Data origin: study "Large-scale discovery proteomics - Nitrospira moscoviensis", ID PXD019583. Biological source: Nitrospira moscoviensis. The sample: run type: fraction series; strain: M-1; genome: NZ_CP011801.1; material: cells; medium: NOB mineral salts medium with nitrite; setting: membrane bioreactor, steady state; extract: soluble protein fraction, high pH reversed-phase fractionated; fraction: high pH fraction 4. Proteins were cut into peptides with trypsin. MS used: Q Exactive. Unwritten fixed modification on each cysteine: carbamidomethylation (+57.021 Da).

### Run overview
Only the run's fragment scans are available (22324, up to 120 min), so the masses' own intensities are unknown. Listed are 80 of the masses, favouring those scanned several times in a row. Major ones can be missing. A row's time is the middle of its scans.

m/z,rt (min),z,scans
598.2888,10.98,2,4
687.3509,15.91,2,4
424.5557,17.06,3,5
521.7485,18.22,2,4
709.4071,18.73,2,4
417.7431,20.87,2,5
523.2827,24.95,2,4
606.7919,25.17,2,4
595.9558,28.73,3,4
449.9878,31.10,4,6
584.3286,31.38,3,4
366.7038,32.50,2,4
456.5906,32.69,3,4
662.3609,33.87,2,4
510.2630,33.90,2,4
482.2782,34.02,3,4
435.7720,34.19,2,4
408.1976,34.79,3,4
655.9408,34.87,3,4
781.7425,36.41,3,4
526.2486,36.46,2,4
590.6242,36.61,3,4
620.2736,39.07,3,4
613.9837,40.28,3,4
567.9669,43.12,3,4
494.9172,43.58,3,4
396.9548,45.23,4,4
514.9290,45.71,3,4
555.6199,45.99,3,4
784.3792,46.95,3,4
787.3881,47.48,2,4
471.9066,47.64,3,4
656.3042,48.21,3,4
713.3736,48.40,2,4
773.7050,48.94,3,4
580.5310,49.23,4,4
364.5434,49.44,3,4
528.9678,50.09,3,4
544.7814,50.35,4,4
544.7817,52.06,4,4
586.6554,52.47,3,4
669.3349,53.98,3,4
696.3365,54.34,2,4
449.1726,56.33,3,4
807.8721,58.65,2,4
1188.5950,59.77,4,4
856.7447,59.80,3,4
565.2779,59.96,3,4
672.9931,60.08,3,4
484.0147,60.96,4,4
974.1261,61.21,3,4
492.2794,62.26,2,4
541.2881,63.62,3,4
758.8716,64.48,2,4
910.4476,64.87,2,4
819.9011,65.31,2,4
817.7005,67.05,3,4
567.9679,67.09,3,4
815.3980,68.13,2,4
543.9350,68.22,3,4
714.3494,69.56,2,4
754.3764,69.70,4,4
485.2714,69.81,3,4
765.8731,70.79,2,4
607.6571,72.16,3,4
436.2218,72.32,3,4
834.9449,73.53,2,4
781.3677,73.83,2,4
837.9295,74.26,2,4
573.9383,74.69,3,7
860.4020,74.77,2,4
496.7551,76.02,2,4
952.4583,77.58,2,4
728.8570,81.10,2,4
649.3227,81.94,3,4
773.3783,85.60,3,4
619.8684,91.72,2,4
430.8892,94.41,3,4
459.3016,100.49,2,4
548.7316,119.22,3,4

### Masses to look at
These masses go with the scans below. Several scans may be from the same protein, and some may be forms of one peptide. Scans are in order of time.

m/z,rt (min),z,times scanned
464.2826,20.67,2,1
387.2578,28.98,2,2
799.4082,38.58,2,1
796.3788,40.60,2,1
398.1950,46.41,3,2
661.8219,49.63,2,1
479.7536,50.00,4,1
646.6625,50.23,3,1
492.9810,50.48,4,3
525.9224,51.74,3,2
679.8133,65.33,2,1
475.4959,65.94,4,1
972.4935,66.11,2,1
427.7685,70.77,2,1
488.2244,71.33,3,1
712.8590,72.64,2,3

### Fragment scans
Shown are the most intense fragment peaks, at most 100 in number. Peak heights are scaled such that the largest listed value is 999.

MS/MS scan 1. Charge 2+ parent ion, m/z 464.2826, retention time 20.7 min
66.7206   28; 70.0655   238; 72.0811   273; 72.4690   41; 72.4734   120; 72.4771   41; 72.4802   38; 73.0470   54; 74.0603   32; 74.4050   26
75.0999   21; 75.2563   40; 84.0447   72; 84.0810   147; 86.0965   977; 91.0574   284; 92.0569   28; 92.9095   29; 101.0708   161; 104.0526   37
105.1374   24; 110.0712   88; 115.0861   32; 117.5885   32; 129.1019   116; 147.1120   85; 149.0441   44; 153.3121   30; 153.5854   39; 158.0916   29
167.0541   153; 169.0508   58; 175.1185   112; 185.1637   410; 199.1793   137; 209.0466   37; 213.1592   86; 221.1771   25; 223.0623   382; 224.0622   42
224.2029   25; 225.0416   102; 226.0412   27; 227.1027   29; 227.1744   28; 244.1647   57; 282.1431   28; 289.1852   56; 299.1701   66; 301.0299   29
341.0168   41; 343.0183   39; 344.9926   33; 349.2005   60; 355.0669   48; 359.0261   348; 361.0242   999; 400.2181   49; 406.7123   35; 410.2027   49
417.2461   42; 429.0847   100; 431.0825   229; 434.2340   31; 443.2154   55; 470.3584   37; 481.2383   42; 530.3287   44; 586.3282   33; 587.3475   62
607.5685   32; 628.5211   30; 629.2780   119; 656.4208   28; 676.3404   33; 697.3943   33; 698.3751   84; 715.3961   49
Fragment assignments: 147.1120 is y1 +K; 289.1852 is y3 +AA; 417.2461 is y4 +Q; 530.3287 is y5 +L; 587.3475 is y6 +G; 715.3961 is y7 +Q; 213.1592 is b2 +LV; 129.1019 is y1-H2O; 400.2181 is y4-NH3; 698.3751 is y7-NH3; 185.1637 is a2; 299.1701 is int. QGL; 72.0811 is imm(V); 84.0447 is imm(Q-NH3); 84.0810 is imm(K-NH3); 86.0965 is imm(L/I); 101.0708 is imm(Q)
Likeliest peptide: LVQGLQAAK
Assignment confidence: near certain, 99%
Other candidates: none close

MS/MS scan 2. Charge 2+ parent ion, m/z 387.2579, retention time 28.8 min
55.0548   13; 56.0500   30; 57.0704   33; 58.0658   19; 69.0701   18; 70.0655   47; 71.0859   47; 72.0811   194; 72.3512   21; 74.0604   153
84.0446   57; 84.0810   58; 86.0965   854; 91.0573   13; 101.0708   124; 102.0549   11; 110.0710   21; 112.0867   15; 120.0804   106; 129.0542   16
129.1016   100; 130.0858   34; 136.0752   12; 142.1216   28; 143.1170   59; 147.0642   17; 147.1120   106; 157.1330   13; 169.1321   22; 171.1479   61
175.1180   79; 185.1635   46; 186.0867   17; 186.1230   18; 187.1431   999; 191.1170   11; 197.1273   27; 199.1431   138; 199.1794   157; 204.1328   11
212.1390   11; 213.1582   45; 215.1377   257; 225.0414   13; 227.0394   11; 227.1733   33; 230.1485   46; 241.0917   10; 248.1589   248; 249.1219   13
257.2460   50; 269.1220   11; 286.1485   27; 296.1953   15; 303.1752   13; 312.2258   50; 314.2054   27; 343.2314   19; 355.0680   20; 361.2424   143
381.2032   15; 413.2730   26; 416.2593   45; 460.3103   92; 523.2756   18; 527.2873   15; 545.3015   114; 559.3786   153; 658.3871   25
Fragment assignments: 147.1120 is y1 +K; 248.1589 is y2 +T; 361.2424 is y3 +L; 460.3103 is y4 +V; 559.3786 is y5 +V; 215.1377 is b2 +TL; 314.2054 is b3 +V; 413.2730 is b4 +V; 129.1016 is y1-H2O; 130.0858 is y1-NH3; 230.1485 is y2-H2O; 343.2314 is y3-H2O; 197.1273 is b2-H2O; 296.1953 is b3-H2O; 74.0604 is a1; 187.1431 is a2; 171.1479 is int. VV-CO; 185.1635 is int. LV-CO; 199.1431 is int. VV; 213.1582 is int. LV; 312.2258 is int. LVV; 72.0811 is imm(V); 84.0810 is imm(K-NH3); 86.0965 is imm(L/I)
Likeliest peptide: TLVVLTK
Assignment confidence: near certain, 99%
Other candidates: none close

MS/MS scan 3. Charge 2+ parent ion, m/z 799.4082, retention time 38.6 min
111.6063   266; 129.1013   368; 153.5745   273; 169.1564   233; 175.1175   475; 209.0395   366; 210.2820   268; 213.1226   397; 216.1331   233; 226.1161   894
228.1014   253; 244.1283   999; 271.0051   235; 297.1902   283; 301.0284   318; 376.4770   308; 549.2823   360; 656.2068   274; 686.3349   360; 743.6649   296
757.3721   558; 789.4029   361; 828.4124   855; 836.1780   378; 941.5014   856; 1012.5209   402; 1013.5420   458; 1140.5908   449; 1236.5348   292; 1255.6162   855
Fragment assignments: 175.1175 is y1 +R; 549.2823 is y4 +CTI; 686.3349 is y5 +H; 757.3721 is y6 +A; 828.4124 is y7 +A; 941.5014 is y8 +I; 1012.5209 is y9 +A; 1140.5908 is y10 +Q; 1255.6162 is y11 +D; 244.1283 is b3 +AAT; 226.1161 is b3-H2O; 216.1331 is a3
Likeliest peptide: AATVDQAIAAHCTIR
Assignment confidence: near certain, 99%
Other candidates: none close

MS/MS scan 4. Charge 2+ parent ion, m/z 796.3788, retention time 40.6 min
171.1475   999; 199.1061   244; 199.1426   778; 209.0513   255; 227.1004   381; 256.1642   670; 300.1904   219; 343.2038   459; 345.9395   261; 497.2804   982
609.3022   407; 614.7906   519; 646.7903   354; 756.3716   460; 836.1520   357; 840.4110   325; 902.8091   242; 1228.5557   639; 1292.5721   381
Fragment assignments: 343.2038 is y3 +APR; 609.3022 is y5 +HE; 756.3716 is y6 +F; 1292.5721 is y10; 646.7903 is y10(2+); 199.1426 is b2 +VV; 300.1904 is b3 +T; 614.7906 is y10-CH4SO(2+); 171.1475 is a2; 199.1061 is int. TP; 227.1004 is int. PE
Likeliest peptide: VVTPEYM[Oxidation]FHEAPR
Assignment confidence: very likely, 90%
Other candidates: none close

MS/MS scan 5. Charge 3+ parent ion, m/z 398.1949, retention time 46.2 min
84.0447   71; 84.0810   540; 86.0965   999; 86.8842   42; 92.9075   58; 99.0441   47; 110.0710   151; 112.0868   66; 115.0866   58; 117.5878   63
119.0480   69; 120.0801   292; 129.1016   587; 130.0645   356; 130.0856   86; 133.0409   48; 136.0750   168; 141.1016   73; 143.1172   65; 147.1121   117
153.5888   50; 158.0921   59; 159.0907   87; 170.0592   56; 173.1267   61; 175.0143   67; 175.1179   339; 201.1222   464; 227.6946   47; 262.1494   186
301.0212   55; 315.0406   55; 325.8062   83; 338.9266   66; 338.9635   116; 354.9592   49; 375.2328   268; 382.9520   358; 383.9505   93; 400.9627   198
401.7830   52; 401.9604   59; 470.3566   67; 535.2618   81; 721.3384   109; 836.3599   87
Fragment assignments: 175.1179 is y1 +R; 262.1494 is y2 +S; 375.2328 is y3 +I; 535.2618 is y4 +C; 721.3384 is y5 +W; 836.3599 is y6 +D; 158.0921 is y1-NH3; 201.1222 is a2; 84.0810 is imm(K-NH3); 86.0965 is imm(L/I); 112.0868 is imm(R-NH3); 133.0409 is imm(C(cam)); 159.0907 is imm(W)
Likeliest peptide: DIKDWCISR
Assignment confidence: near certain, 99%
Other candidates: none close

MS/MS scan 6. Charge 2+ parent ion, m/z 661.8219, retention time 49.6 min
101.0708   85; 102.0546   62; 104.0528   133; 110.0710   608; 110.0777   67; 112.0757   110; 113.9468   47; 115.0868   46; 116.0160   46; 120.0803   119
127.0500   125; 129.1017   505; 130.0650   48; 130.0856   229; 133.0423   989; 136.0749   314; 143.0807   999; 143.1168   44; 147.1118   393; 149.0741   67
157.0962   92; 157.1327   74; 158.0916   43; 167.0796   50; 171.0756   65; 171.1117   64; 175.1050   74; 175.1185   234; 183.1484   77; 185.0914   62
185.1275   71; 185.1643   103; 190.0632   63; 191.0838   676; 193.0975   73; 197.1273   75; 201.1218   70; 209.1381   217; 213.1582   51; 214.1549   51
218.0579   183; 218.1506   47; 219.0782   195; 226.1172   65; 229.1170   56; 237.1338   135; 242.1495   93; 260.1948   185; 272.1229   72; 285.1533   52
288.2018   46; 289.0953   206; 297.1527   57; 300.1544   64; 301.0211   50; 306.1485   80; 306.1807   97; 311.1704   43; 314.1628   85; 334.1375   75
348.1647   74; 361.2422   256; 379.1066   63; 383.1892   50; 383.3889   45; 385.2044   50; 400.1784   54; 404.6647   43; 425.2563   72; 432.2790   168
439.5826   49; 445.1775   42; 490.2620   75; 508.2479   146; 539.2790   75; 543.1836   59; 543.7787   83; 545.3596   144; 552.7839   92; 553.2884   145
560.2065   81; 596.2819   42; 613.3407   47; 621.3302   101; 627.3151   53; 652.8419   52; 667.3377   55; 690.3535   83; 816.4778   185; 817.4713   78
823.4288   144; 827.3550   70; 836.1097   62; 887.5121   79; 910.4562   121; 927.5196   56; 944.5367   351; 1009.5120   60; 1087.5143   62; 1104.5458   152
Fragment assignments: 147.1118 is y1 +K; 260.1948 is y2 +L; 361.2422 is y3 +T; 432.2790 is y4 +A; 545.3596 is y5 +L; 816.4778 is y7 +K[Formyl]D; 887.5121 is y8 +A; 944.5367 is y9 +G; 552.7839 is y10(2+) +C; 219.0782 is b2 +SM; 379.1066 is b3 +C; 129.1017 is y1-H2O; 130.0856 is y1-NH3; 543.7787 is y10-H2O(2+); 191.0838 is a2; 285.1533 is int. GAK[Formyl]; 289.0953 is int. CGA; 300.1544 is int. DLA; 385.2044 is int. K[Formyl]DL; 400.1784 is int. GAK[Formyl]D; 104.0528 is imm(M); 133.0423 is imm(C(cam))
Likeliest peptide: SMCGAK[Formyl]DLATLK
Assignment confidence: very likely, 90%
Other candidates: none close

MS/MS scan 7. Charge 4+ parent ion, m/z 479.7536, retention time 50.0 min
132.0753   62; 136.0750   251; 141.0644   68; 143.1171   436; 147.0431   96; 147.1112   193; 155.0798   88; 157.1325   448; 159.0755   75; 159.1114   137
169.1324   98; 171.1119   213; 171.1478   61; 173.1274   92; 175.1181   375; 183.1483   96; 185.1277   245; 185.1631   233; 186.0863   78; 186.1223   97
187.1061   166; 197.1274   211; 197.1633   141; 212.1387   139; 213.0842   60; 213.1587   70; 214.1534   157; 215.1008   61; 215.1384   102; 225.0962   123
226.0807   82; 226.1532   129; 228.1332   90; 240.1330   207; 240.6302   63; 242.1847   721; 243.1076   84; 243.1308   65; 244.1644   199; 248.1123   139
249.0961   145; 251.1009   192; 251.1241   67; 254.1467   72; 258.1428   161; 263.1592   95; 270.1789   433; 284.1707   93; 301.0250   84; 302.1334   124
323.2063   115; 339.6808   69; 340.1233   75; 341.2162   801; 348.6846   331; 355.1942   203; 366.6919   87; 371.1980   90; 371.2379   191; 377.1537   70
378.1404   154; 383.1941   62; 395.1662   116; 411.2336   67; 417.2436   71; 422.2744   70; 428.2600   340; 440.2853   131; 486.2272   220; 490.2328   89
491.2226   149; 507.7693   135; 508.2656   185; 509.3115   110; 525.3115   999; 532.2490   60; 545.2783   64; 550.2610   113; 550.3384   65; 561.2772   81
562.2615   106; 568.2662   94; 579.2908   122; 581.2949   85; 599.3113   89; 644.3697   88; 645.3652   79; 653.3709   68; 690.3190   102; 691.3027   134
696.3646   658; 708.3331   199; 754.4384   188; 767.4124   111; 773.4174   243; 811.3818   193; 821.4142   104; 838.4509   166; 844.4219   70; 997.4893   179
Fragment assignments: 175.1181 is y1 +R; 371.2379 is y3 +PV; 186.1223 is y3(2+); 428.2600 is y4 +G; 525.3115 is y5 +P; 263.1592 is y5(2+); 653.3709 is y6 +Q; 767.4124 is y7 +N; 838.4509 is y8 +A; 395.1662 is b3 +QHE; 579.2908 is b5 +LA; 708.3331 is b6 +E; 821.4142 is b7 +L; 411.2336 is y4-NH3; 696.3646 is y14-NH3(2+); 248.1123 is b2-H2O; 249.0961 is b2-NH3; 377.1537 is b3-H2O; 378.1404 is b3-NH3; 490.2328 is b4-H2O; 491.2226 is b4-NH3; 561.2772 is b5-H2O; 562.2615 is b5-NH3; 690.3190 is b6-H2O; 691.3027 is b6-NH3; 240.1330 is int. GTV-H2O; 254.1467 is int. GPV; 258.1428 is int. GTV
Likeliest peptide: QHELAELGTVANQPGPVR
Assignment confidence: near certain, 99%
Other candidates: none close

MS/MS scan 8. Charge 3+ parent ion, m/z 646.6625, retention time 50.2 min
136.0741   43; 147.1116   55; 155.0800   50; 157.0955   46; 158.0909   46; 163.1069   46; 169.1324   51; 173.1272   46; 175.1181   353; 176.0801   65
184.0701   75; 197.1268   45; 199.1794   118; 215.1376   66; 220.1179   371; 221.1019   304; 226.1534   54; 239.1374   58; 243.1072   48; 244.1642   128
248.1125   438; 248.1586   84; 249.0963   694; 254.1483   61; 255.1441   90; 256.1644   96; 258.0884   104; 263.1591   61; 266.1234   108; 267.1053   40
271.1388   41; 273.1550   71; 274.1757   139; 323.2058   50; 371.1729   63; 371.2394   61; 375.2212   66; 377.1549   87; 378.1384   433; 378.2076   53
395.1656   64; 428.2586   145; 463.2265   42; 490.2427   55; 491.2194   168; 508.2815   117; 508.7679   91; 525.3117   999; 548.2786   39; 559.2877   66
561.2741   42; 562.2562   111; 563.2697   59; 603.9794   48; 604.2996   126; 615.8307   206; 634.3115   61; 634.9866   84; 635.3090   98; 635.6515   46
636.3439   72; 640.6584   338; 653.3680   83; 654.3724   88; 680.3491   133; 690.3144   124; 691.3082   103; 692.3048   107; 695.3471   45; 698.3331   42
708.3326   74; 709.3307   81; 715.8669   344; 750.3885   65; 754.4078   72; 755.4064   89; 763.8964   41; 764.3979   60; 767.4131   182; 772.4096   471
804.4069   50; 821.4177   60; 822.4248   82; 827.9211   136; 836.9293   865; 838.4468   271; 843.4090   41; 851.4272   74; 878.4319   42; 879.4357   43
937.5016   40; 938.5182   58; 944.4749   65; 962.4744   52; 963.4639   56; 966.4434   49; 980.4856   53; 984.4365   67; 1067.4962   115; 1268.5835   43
Fragment assignments: no assignments
Likeliest peptide: unassigned

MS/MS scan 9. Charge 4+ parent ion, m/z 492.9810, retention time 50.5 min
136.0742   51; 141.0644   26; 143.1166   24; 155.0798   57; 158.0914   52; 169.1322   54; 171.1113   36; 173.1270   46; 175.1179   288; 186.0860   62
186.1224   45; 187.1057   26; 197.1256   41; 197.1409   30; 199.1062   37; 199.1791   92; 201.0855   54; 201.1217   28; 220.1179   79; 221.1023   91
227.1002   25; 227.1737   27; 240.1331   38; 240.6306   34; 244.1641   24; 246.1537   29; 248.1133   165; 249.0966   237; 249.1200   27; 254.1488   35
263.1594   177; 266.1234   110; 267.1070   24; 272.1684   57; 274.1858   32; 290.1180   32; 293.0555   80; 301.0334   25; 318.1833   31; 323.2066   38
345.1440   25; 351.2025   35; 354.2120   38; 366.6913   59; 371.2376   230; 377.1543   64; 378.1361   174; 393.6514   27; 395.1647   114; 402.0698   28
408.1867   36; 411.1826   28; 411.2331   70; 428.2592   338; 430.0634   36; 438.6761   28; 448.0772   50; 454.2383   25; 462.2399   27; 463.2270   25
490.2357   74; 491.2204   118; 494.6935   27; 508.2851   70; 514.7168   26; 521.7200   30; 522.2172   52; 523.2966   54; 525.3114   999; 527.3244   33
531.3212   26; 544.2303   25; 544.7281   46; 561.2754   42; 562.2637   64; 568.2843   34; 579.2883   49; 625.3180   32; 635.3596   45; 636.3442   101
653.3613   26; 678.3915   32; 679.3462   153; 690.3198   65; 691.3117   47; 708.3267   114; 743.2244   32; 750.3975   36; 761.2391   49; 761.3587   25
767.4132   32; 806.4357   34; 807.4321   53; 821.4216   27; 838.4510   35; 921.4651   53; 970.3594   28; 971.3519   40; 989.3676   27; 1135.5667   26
Against scan 7, the neutral mass is about 52.91 Da heavier. Recurring here: scan 7's y1, y3, y3(2+), y4, y5, y5(2+), y7 and y8. Shifted by that mass: scan 7's b3 to 448.0772, b6 to 761.2391.
Fragment assignments: 175.1179 is y1 +R; 274.1858 is y2 +V; 371.2376 is y3 +P; 186.1224 is y3(2+); 428.2592 is y4 +G; 525.3114 is y5 +P; 263.1594 is y5(2+); 767.4132 is y7 +NQ; 838.4510 is y8 +A; 266.1234 is b2 +QH; 448.0772 is b3 +E[Cation:Fe]; 761.2391 is b6 +LAE; 158.0914 is y1-NH3; 354.2120 is y3-NH3; 411.2331 is y4-NH3; 508.2851 is y5-NH3; 636.3442 is y6-NH3; 821.4216 is y8-NH3; 248.1133 is b2-H2O; 249.0966 is b2-NH3; 430.0634 is b3-H2O; 743.2244 is b6-H2O; 143.1166 is int. LG-CO; 155.0798 is int. PG; 169.1322 is int. PV-CO; 171.1113 is int. LG; 173.1270 is int. TV-CO; 186.0860 is int. AN; 197.1256 is int. PV; 201.0855 is int. AE; 201.1217 is int. TV; 254.1488 is int. GPV; 351.2025 is int. PGPV
Likeliest peptide: QHELAELGTVANQPGPVR plus an iron(III) ion in place of three protons (+52.911 Da), site not determined
Assignment confidence: very likely, 90%
Other candidates: none close

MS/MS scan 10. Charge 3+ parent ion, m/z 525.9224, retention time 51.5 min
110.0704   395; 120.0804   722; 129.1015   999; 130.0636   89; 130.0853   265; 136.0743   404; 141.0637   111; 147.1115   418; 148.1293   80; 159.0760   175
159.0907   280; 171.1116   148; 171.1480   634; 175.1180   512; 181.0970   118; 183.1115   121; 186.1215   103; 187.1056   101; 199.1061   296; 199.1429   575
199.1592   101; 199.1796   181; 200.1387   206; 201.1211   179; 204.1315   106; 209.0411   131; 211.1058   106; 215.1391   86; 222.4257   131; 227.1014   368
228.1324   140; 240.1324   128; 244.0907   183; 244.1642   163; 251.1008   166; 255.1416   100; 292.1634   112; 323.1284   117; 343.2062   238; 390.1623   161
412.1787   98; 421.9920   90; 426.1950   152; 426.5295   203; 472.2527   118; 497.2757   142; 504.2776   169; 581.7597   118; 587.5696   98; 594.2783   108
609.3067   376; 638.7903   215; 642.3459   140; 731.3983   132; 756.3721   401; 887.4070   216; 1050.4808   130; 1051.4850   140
Relative to scan 4, the neutral mass is about 16.00 Da lighter. The peaks in common include scan 4's b2, y3, y5 and y6. Shifted by that mass, divided by the ion's charge: scan 4's y10(2+) to 638.7903.
Fragment assignments: 175.1180 is y1 +R; 343.2062 is y3 +AP; 472.2527 is y4 +E; 609.3067 is y5 +H; 756.3721 is y6 +F; 887.4070 is y7 +M; 1050.4808 is y8 +Y; 638.7903 is y10(2+) +PE; 426.1950 is y10(3+); 199.1429 is b2 +VV; 255.1416 is y2-NH3; 171.1480 is a2; 171.1116 is int. TP-CO; 181.0970 is int. TP-H2O; 183.1115 is int. VT-H2O; 199.1061 is int. TP; 201.1211 is int. VT; 227.1014 is int. PE; 390.1623 is int. PEY; 110.0704 is imm(H); 120.0804 is imm(F); 136.0743 is imm(Y); 426.5295 is y10(3+) M+1; 1051.4850 is y8 M+1
Likeliest peptide: VVTPEYMFHEAPR
Assignment confidence: near certain, 99%
Other candidates: none close

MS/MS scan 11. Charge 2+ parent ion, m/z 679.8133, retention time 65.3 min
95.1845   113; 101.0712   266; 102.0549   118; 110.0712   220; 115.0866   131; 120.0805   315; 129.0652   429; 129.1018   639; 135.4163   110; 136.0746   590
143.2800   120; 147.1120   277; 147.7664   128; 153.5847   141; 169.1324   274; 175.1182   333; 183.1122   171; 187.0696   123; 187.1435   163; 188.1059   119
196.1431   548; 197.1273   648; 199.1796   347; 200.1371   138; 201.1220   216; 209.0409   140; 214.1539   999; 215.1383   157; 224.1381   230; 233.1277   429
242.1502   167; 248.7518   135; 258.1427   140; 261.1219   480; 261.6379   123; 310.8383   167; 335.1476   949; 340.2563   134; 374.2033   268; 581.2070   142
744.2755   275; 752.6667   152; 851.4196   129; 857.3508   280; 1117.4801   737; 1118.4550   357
Fragment assignments: 175.1182 is y1 +R; 335.1476 is y2 +C; 581.2070 is y4 +MD; 744.2755 is y5 +Y; 857.3508 is y6 +L; 1117.4801 is y8 +PY; 242.1502 is b2 +QI; 224.1381 is b2-H2O; 101.0712 is a1; 214.1539 is a2; 374.2033 is int. IPY; 136.0746 is imm(Y)
Likeliest peptide: QIPYLYMDCR
Assignment confidence: near certain, 99%
Other candidates: none close

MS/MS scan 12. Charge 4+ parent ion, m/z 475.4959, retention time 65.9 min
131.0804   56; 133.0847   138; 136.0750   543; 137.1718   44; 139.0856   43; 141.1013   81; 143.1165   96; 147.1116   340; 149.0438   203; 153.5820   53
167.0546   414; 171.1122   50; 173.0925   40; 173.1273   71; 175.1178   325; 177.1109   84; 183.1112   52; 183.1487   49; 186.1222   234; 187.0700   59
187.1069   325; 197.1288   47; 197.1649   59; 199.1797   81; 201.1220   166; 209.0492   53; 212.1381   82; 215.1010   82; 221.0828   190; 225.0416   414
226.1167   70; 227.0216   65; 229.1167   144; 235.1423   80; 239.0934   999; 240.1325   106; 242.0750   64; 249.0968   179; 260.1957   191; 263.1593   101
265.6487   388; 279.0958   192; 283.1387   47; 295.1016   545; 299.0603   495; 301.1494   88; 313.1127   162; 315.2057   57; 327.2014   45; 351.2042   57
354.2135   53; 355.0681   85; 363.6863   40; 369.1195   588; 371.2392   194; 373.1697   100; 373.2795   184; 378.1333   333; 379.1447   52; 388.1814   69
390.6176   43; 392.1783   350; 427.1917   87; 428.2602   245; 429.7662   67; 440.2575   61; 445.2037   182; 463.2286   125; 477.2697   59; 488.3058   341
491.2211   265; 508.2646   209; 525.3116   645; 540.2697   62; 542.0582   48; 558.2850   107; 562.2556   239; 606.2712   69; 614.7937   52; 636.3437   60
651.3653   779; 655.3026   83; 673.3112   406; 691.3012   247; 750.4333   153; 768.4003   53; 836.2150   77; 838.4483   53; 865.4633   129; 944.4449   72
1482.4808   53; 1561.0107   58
Against scan 7, the neutral mass is about 17.03 Da lighter. Shared peaks include that scan's y1, y3, y3(2+), y4, y5, y5(2+) and y8. Moved by the same mass: scan 7's b5 to 562.2556, b6 to 691.3012.
Fragment assignments: 175.1178 is y1 +R; 371.2392 is y3 +PV; 186.1222 is y3(2+); 428.2602 is y4 +G; 525.3116 is y5 +P; 263.1593 is y5(2+); 838.4483 is y8 +ANQ; 249.0968 is b2 +[Gln->pyro-Glu]-QH; 491.2211 is b4 +EL; 562.2556 is b5 +A; 691.3012 is b6 +E; 354.2135 is y3-NH3; 636.3437 is y6-NH3; 944.4449 is b9-H2O; 614.7937 is b12-H2O(2+); 463.2286 is a4; 283.1387 is int. QPG
Likeliest peptide: [Gln->pyro-Glu]-QHELAELGTVANQPGPVR
Assignment confidence: near certain, 99%
Other candidates: none close
Probably co-isolated: GKDSGLDVYDLIK, charge 3, m/z 474.92; its peaks: 147.1116 is y1; 260.1957 is y2; 301.1494 is b3; 373.2795 is y3; 388.1814 is b4; 445.2037 is b5; 488.3058 is y4; 558.2850 is b6; 651.3653 is y5; 673.3112 is b7; 750.4333 is y6; 865.4633 is y7

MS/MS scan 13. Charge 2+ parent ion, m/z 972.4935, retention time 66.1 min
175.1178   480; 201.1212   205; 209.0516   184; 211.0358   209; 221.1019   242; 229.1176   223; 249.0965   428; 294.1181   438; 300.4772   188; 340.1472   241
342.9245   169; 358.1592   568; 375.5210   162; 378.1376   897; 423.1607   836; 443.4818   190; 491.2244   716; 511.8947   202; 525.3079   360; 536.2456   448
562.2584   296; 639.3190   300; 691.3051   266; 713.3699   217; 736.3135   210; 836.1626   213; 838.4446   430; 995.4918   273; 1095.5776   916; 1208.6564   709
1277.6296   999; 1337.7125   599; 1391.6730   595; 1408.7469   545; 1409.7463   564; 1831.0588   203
Relative to scan 7, this peptide measures about 27.99 Da heavier. Shared peaks include scan 7's y1, y5 and y8. Moved by the same mass: that scan's b3 to 423.1607, b6 to 736.3135.
Fragment assignments: 175.1178 is y1 +R; 525.3079 is y5; 838.4446 is y8 +ANQ; 1095.5776 is y11 +GTV; 1208.6564 is y12 +L; 1337.7125 is y13 +E; 1408.7469 is y14 +A; 294.1181 is b2 +[Formyl]-QH; 423.1607 is b3 +E; 536.2456 is b4 +L; 736.3135 is b6 +AE; 201.1212 is int. TV; 1409.7463 is y14 M+1
Likeliest peptide: [Formyl]-QHELAELGTVANQPGPVR
Assignment confidence: very likely, 90%
Other candidates: none close

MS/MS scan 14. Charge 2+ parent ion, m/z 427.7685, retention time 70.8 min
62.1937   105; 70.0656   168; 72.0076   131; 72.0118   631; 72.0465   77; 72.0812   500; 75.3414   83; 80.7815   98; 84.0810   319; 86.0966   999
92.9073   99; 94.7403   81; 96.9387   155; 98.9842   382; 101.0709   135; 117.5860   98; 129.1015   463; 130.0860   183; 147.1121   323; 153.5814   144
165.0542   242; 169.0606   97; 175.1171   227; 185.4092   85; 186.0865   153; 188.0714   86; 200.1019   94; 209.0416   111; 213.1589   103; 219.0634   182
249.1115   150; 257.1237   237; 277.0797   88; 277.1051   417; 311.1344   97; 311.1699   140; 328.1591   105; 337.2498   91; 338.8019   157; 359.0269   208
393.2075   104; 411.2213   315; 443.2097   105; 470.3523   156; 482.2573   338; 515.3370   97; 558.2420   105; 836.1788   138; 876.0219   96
Fragment assignments: no assignments
Likeliest peptide: no reliable match

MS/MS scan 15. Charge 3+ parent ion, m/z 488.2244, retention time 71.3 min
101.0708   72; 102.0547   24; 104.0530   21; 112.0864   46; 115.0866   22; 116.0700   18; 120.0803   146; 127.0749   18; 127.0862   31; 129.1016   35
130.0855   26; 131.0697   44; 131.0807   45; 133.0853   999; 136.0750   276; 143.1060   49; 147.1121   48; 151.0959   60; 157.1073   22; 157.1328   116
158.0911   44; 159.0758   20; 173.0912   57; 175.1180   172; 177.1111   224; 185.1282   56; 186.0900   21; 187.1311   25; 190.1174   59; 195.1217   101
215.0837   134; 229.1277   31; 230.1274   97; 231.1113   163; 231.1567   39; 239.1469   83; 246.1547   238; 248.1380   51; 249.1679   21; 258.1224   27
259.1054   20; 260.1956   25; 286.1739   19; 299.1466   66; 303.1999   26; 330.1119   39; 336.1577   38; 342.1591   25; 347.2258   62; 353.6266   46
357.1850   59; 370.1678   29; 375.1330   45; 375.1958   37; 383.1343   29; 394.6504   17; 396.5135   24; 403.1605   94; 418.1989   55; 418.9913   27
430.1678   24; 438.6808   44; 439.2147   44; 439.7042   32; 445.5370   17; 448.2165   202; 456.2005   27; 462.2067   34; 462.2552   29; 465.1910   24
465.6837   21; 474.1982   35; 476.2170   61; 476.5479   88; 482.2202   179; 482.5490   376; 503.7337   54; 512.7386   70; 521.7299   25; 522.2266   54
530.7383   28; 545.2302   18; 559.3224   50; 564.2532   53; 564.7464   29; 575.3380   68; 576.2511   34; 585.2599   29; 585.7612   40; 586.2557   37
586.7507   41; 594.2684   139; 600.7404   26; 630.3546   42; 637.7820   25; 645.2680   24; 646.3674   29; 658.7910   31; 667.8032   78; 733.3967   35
Fragment assignments: 175.1180 is y1 +R; 246.1547 is y2 +A; 375.1958 is y3 +E; 559.3224 is y5 +AL; 630.3546 is y6 +A; 512.7386 is y10(2+); 342.1591 is y10(3+); 594.2684 is y11(2+) +Y; 396.5135 is y11(3+); 667.8032 is y12(2+) +F; 445.5370 is y12(3+); 157.1073 is y1-H2O; 158.0911 is y1-NH3; 229.1277 is y2-NH3; 357.1850 is y3-H2O; 503.7337 is y10-H2O(2+); 585.2599 is y11-H2O(2+); 585.7612 is y11-NH3(2+); 658.7910 is y12-H2O(2+); 258.1224 is b2-H2O; 259.1054 is b2-NH3; 101.0708 is a1; 248.1380 is a2; 482.2202 is parent-H2O(3+); 482.5490 is parent-NH3(3+); 102.0547 is imm(E); 112.0864 is imm(R-NH3); 120.0803 is imm(F); 136.0750 is imm(Y)
Likeliest peptide: QFYEGAVAALEAR with a calcium ion in place of two protons (+37.947 Da) (unlocalised)
Assignment confidence: very likely, 90%
Other candidates: none close

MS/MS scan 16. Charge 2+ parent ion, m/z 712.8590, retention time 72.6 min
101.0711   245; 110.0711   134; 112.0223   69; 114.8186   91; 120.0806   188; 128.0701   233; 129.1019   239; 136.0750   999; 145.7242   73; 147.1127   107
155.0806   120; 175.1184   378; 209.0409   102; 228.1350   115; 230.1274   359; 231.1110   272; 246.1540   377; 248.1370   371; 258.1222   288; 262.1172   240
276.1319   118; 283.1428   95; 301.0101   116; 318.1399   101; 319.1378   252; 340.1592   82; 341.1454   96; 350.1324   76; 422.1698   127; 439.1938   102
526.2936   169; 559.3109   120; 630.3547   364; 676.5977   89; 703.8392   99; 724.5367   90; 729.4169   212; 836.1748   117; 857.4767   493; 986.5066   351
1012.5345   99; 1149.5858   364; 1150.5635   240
Relative to scan 15, the neutral mass is about 37.95 Da lighter. The peaks in common include scan 15's y1, y2, y5 and y6.
Fragment assignments: 175.1184 is y1 +R; 246.1540 is y2 +A; 559.3109 is y5 +ALE; 630.3547 is y6 +A; 729.4169 is y7 +V; 857.4767 is y9 +GA; 986.5066 is y10 +E; 1149.5858 is y11 +Y; 276.1319 is b2 +QF; 439.1938 is b3 +Y; 258.1222 is b2-H2O; 422.1698 is b3-NH3; 101.0711 is a1; 248.1370 is a2; 703.8392 is parent-H2O(2+); 350.1324 is int. YEG; 120.0806 is imm(F); 136.0750 is imm(Y)
Likeliest peptide: QFYEGAVAALEAR
Assignment confidence: near certain, 99%
Other candidates: none close

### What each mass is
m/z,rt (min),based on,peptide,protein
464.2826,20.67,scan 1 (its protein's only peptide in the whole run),LVQGLQAAK,HTH cro/C1-type domain-containing protein (A0A0K2GEZ4) (rests on one peptide)
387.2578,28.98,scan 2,TLVVLTK,DUF3209 domain-containing protein (A0A0K2GAP3)
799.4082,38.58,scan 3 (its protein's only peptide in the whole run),AATVDQAIAAHCTIR,tpiA (rests on one peptide)
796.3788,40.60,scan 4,VVTPEYM[Oxidation]FHEAPR,forA
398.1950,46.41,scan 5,DIKDWCISR,valS
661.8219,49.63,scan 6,SMCGAK[Formyl]DLATLK,DUF3209 domain-containing protein (A0A0K2GAP3)
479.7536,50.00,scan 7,QHELAELGTVANQPGPVR,DUF3209 domain-containing protein (A0A0K2GAP3)
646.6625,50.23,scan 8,not assigned,-
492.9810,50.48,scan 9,QHELAELGTVANQPGPVR with an iron(III) ion in place of three protons (+52.911 Da); the site is not settled,DUF3209 domain-containing protein (A0A0K2GAP3)
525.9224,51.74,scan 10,VVTPEYMFHEAPR,forA
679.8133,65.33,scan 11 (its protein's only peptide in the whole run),QIPYLYMDCR,Putative Tn7-like transposition protein C (A0A0K2GI82) (rests on one peptide)
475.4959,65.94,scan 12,[Gln->pyro-Glu]-QHELAELGTVANQPGPVR,DUF3209 domain-containing protein (A0A0K2GAP3)
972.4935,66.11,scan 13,[Formyl]-QHELAELGTVANQPGPVR,DUF3209 domain-containing protein (A0A0K2GAP3)
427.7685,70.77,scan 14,not assigned,-
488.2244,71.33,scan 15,"QFYEGAVAALEAR and a calcium ion in place of two protons (+37.947 Da), position not fixed by the fragments",DUF3209 domain-containing protein (A0A0K2GAP3)
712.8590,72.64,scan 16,QFYEGAVAALEAR,DUF3209 domain-containing protein (A0A0K2GAP3)

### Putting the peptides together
- Scans 2, 6, 7, 9, 12, 13, 15 and 16: 4 peptides of DUF3209 domain-containing protein (NITMOv2_1591, A0A0K2GAP3). These scans cover residues 26-68 and 84-90 of its 124 residues.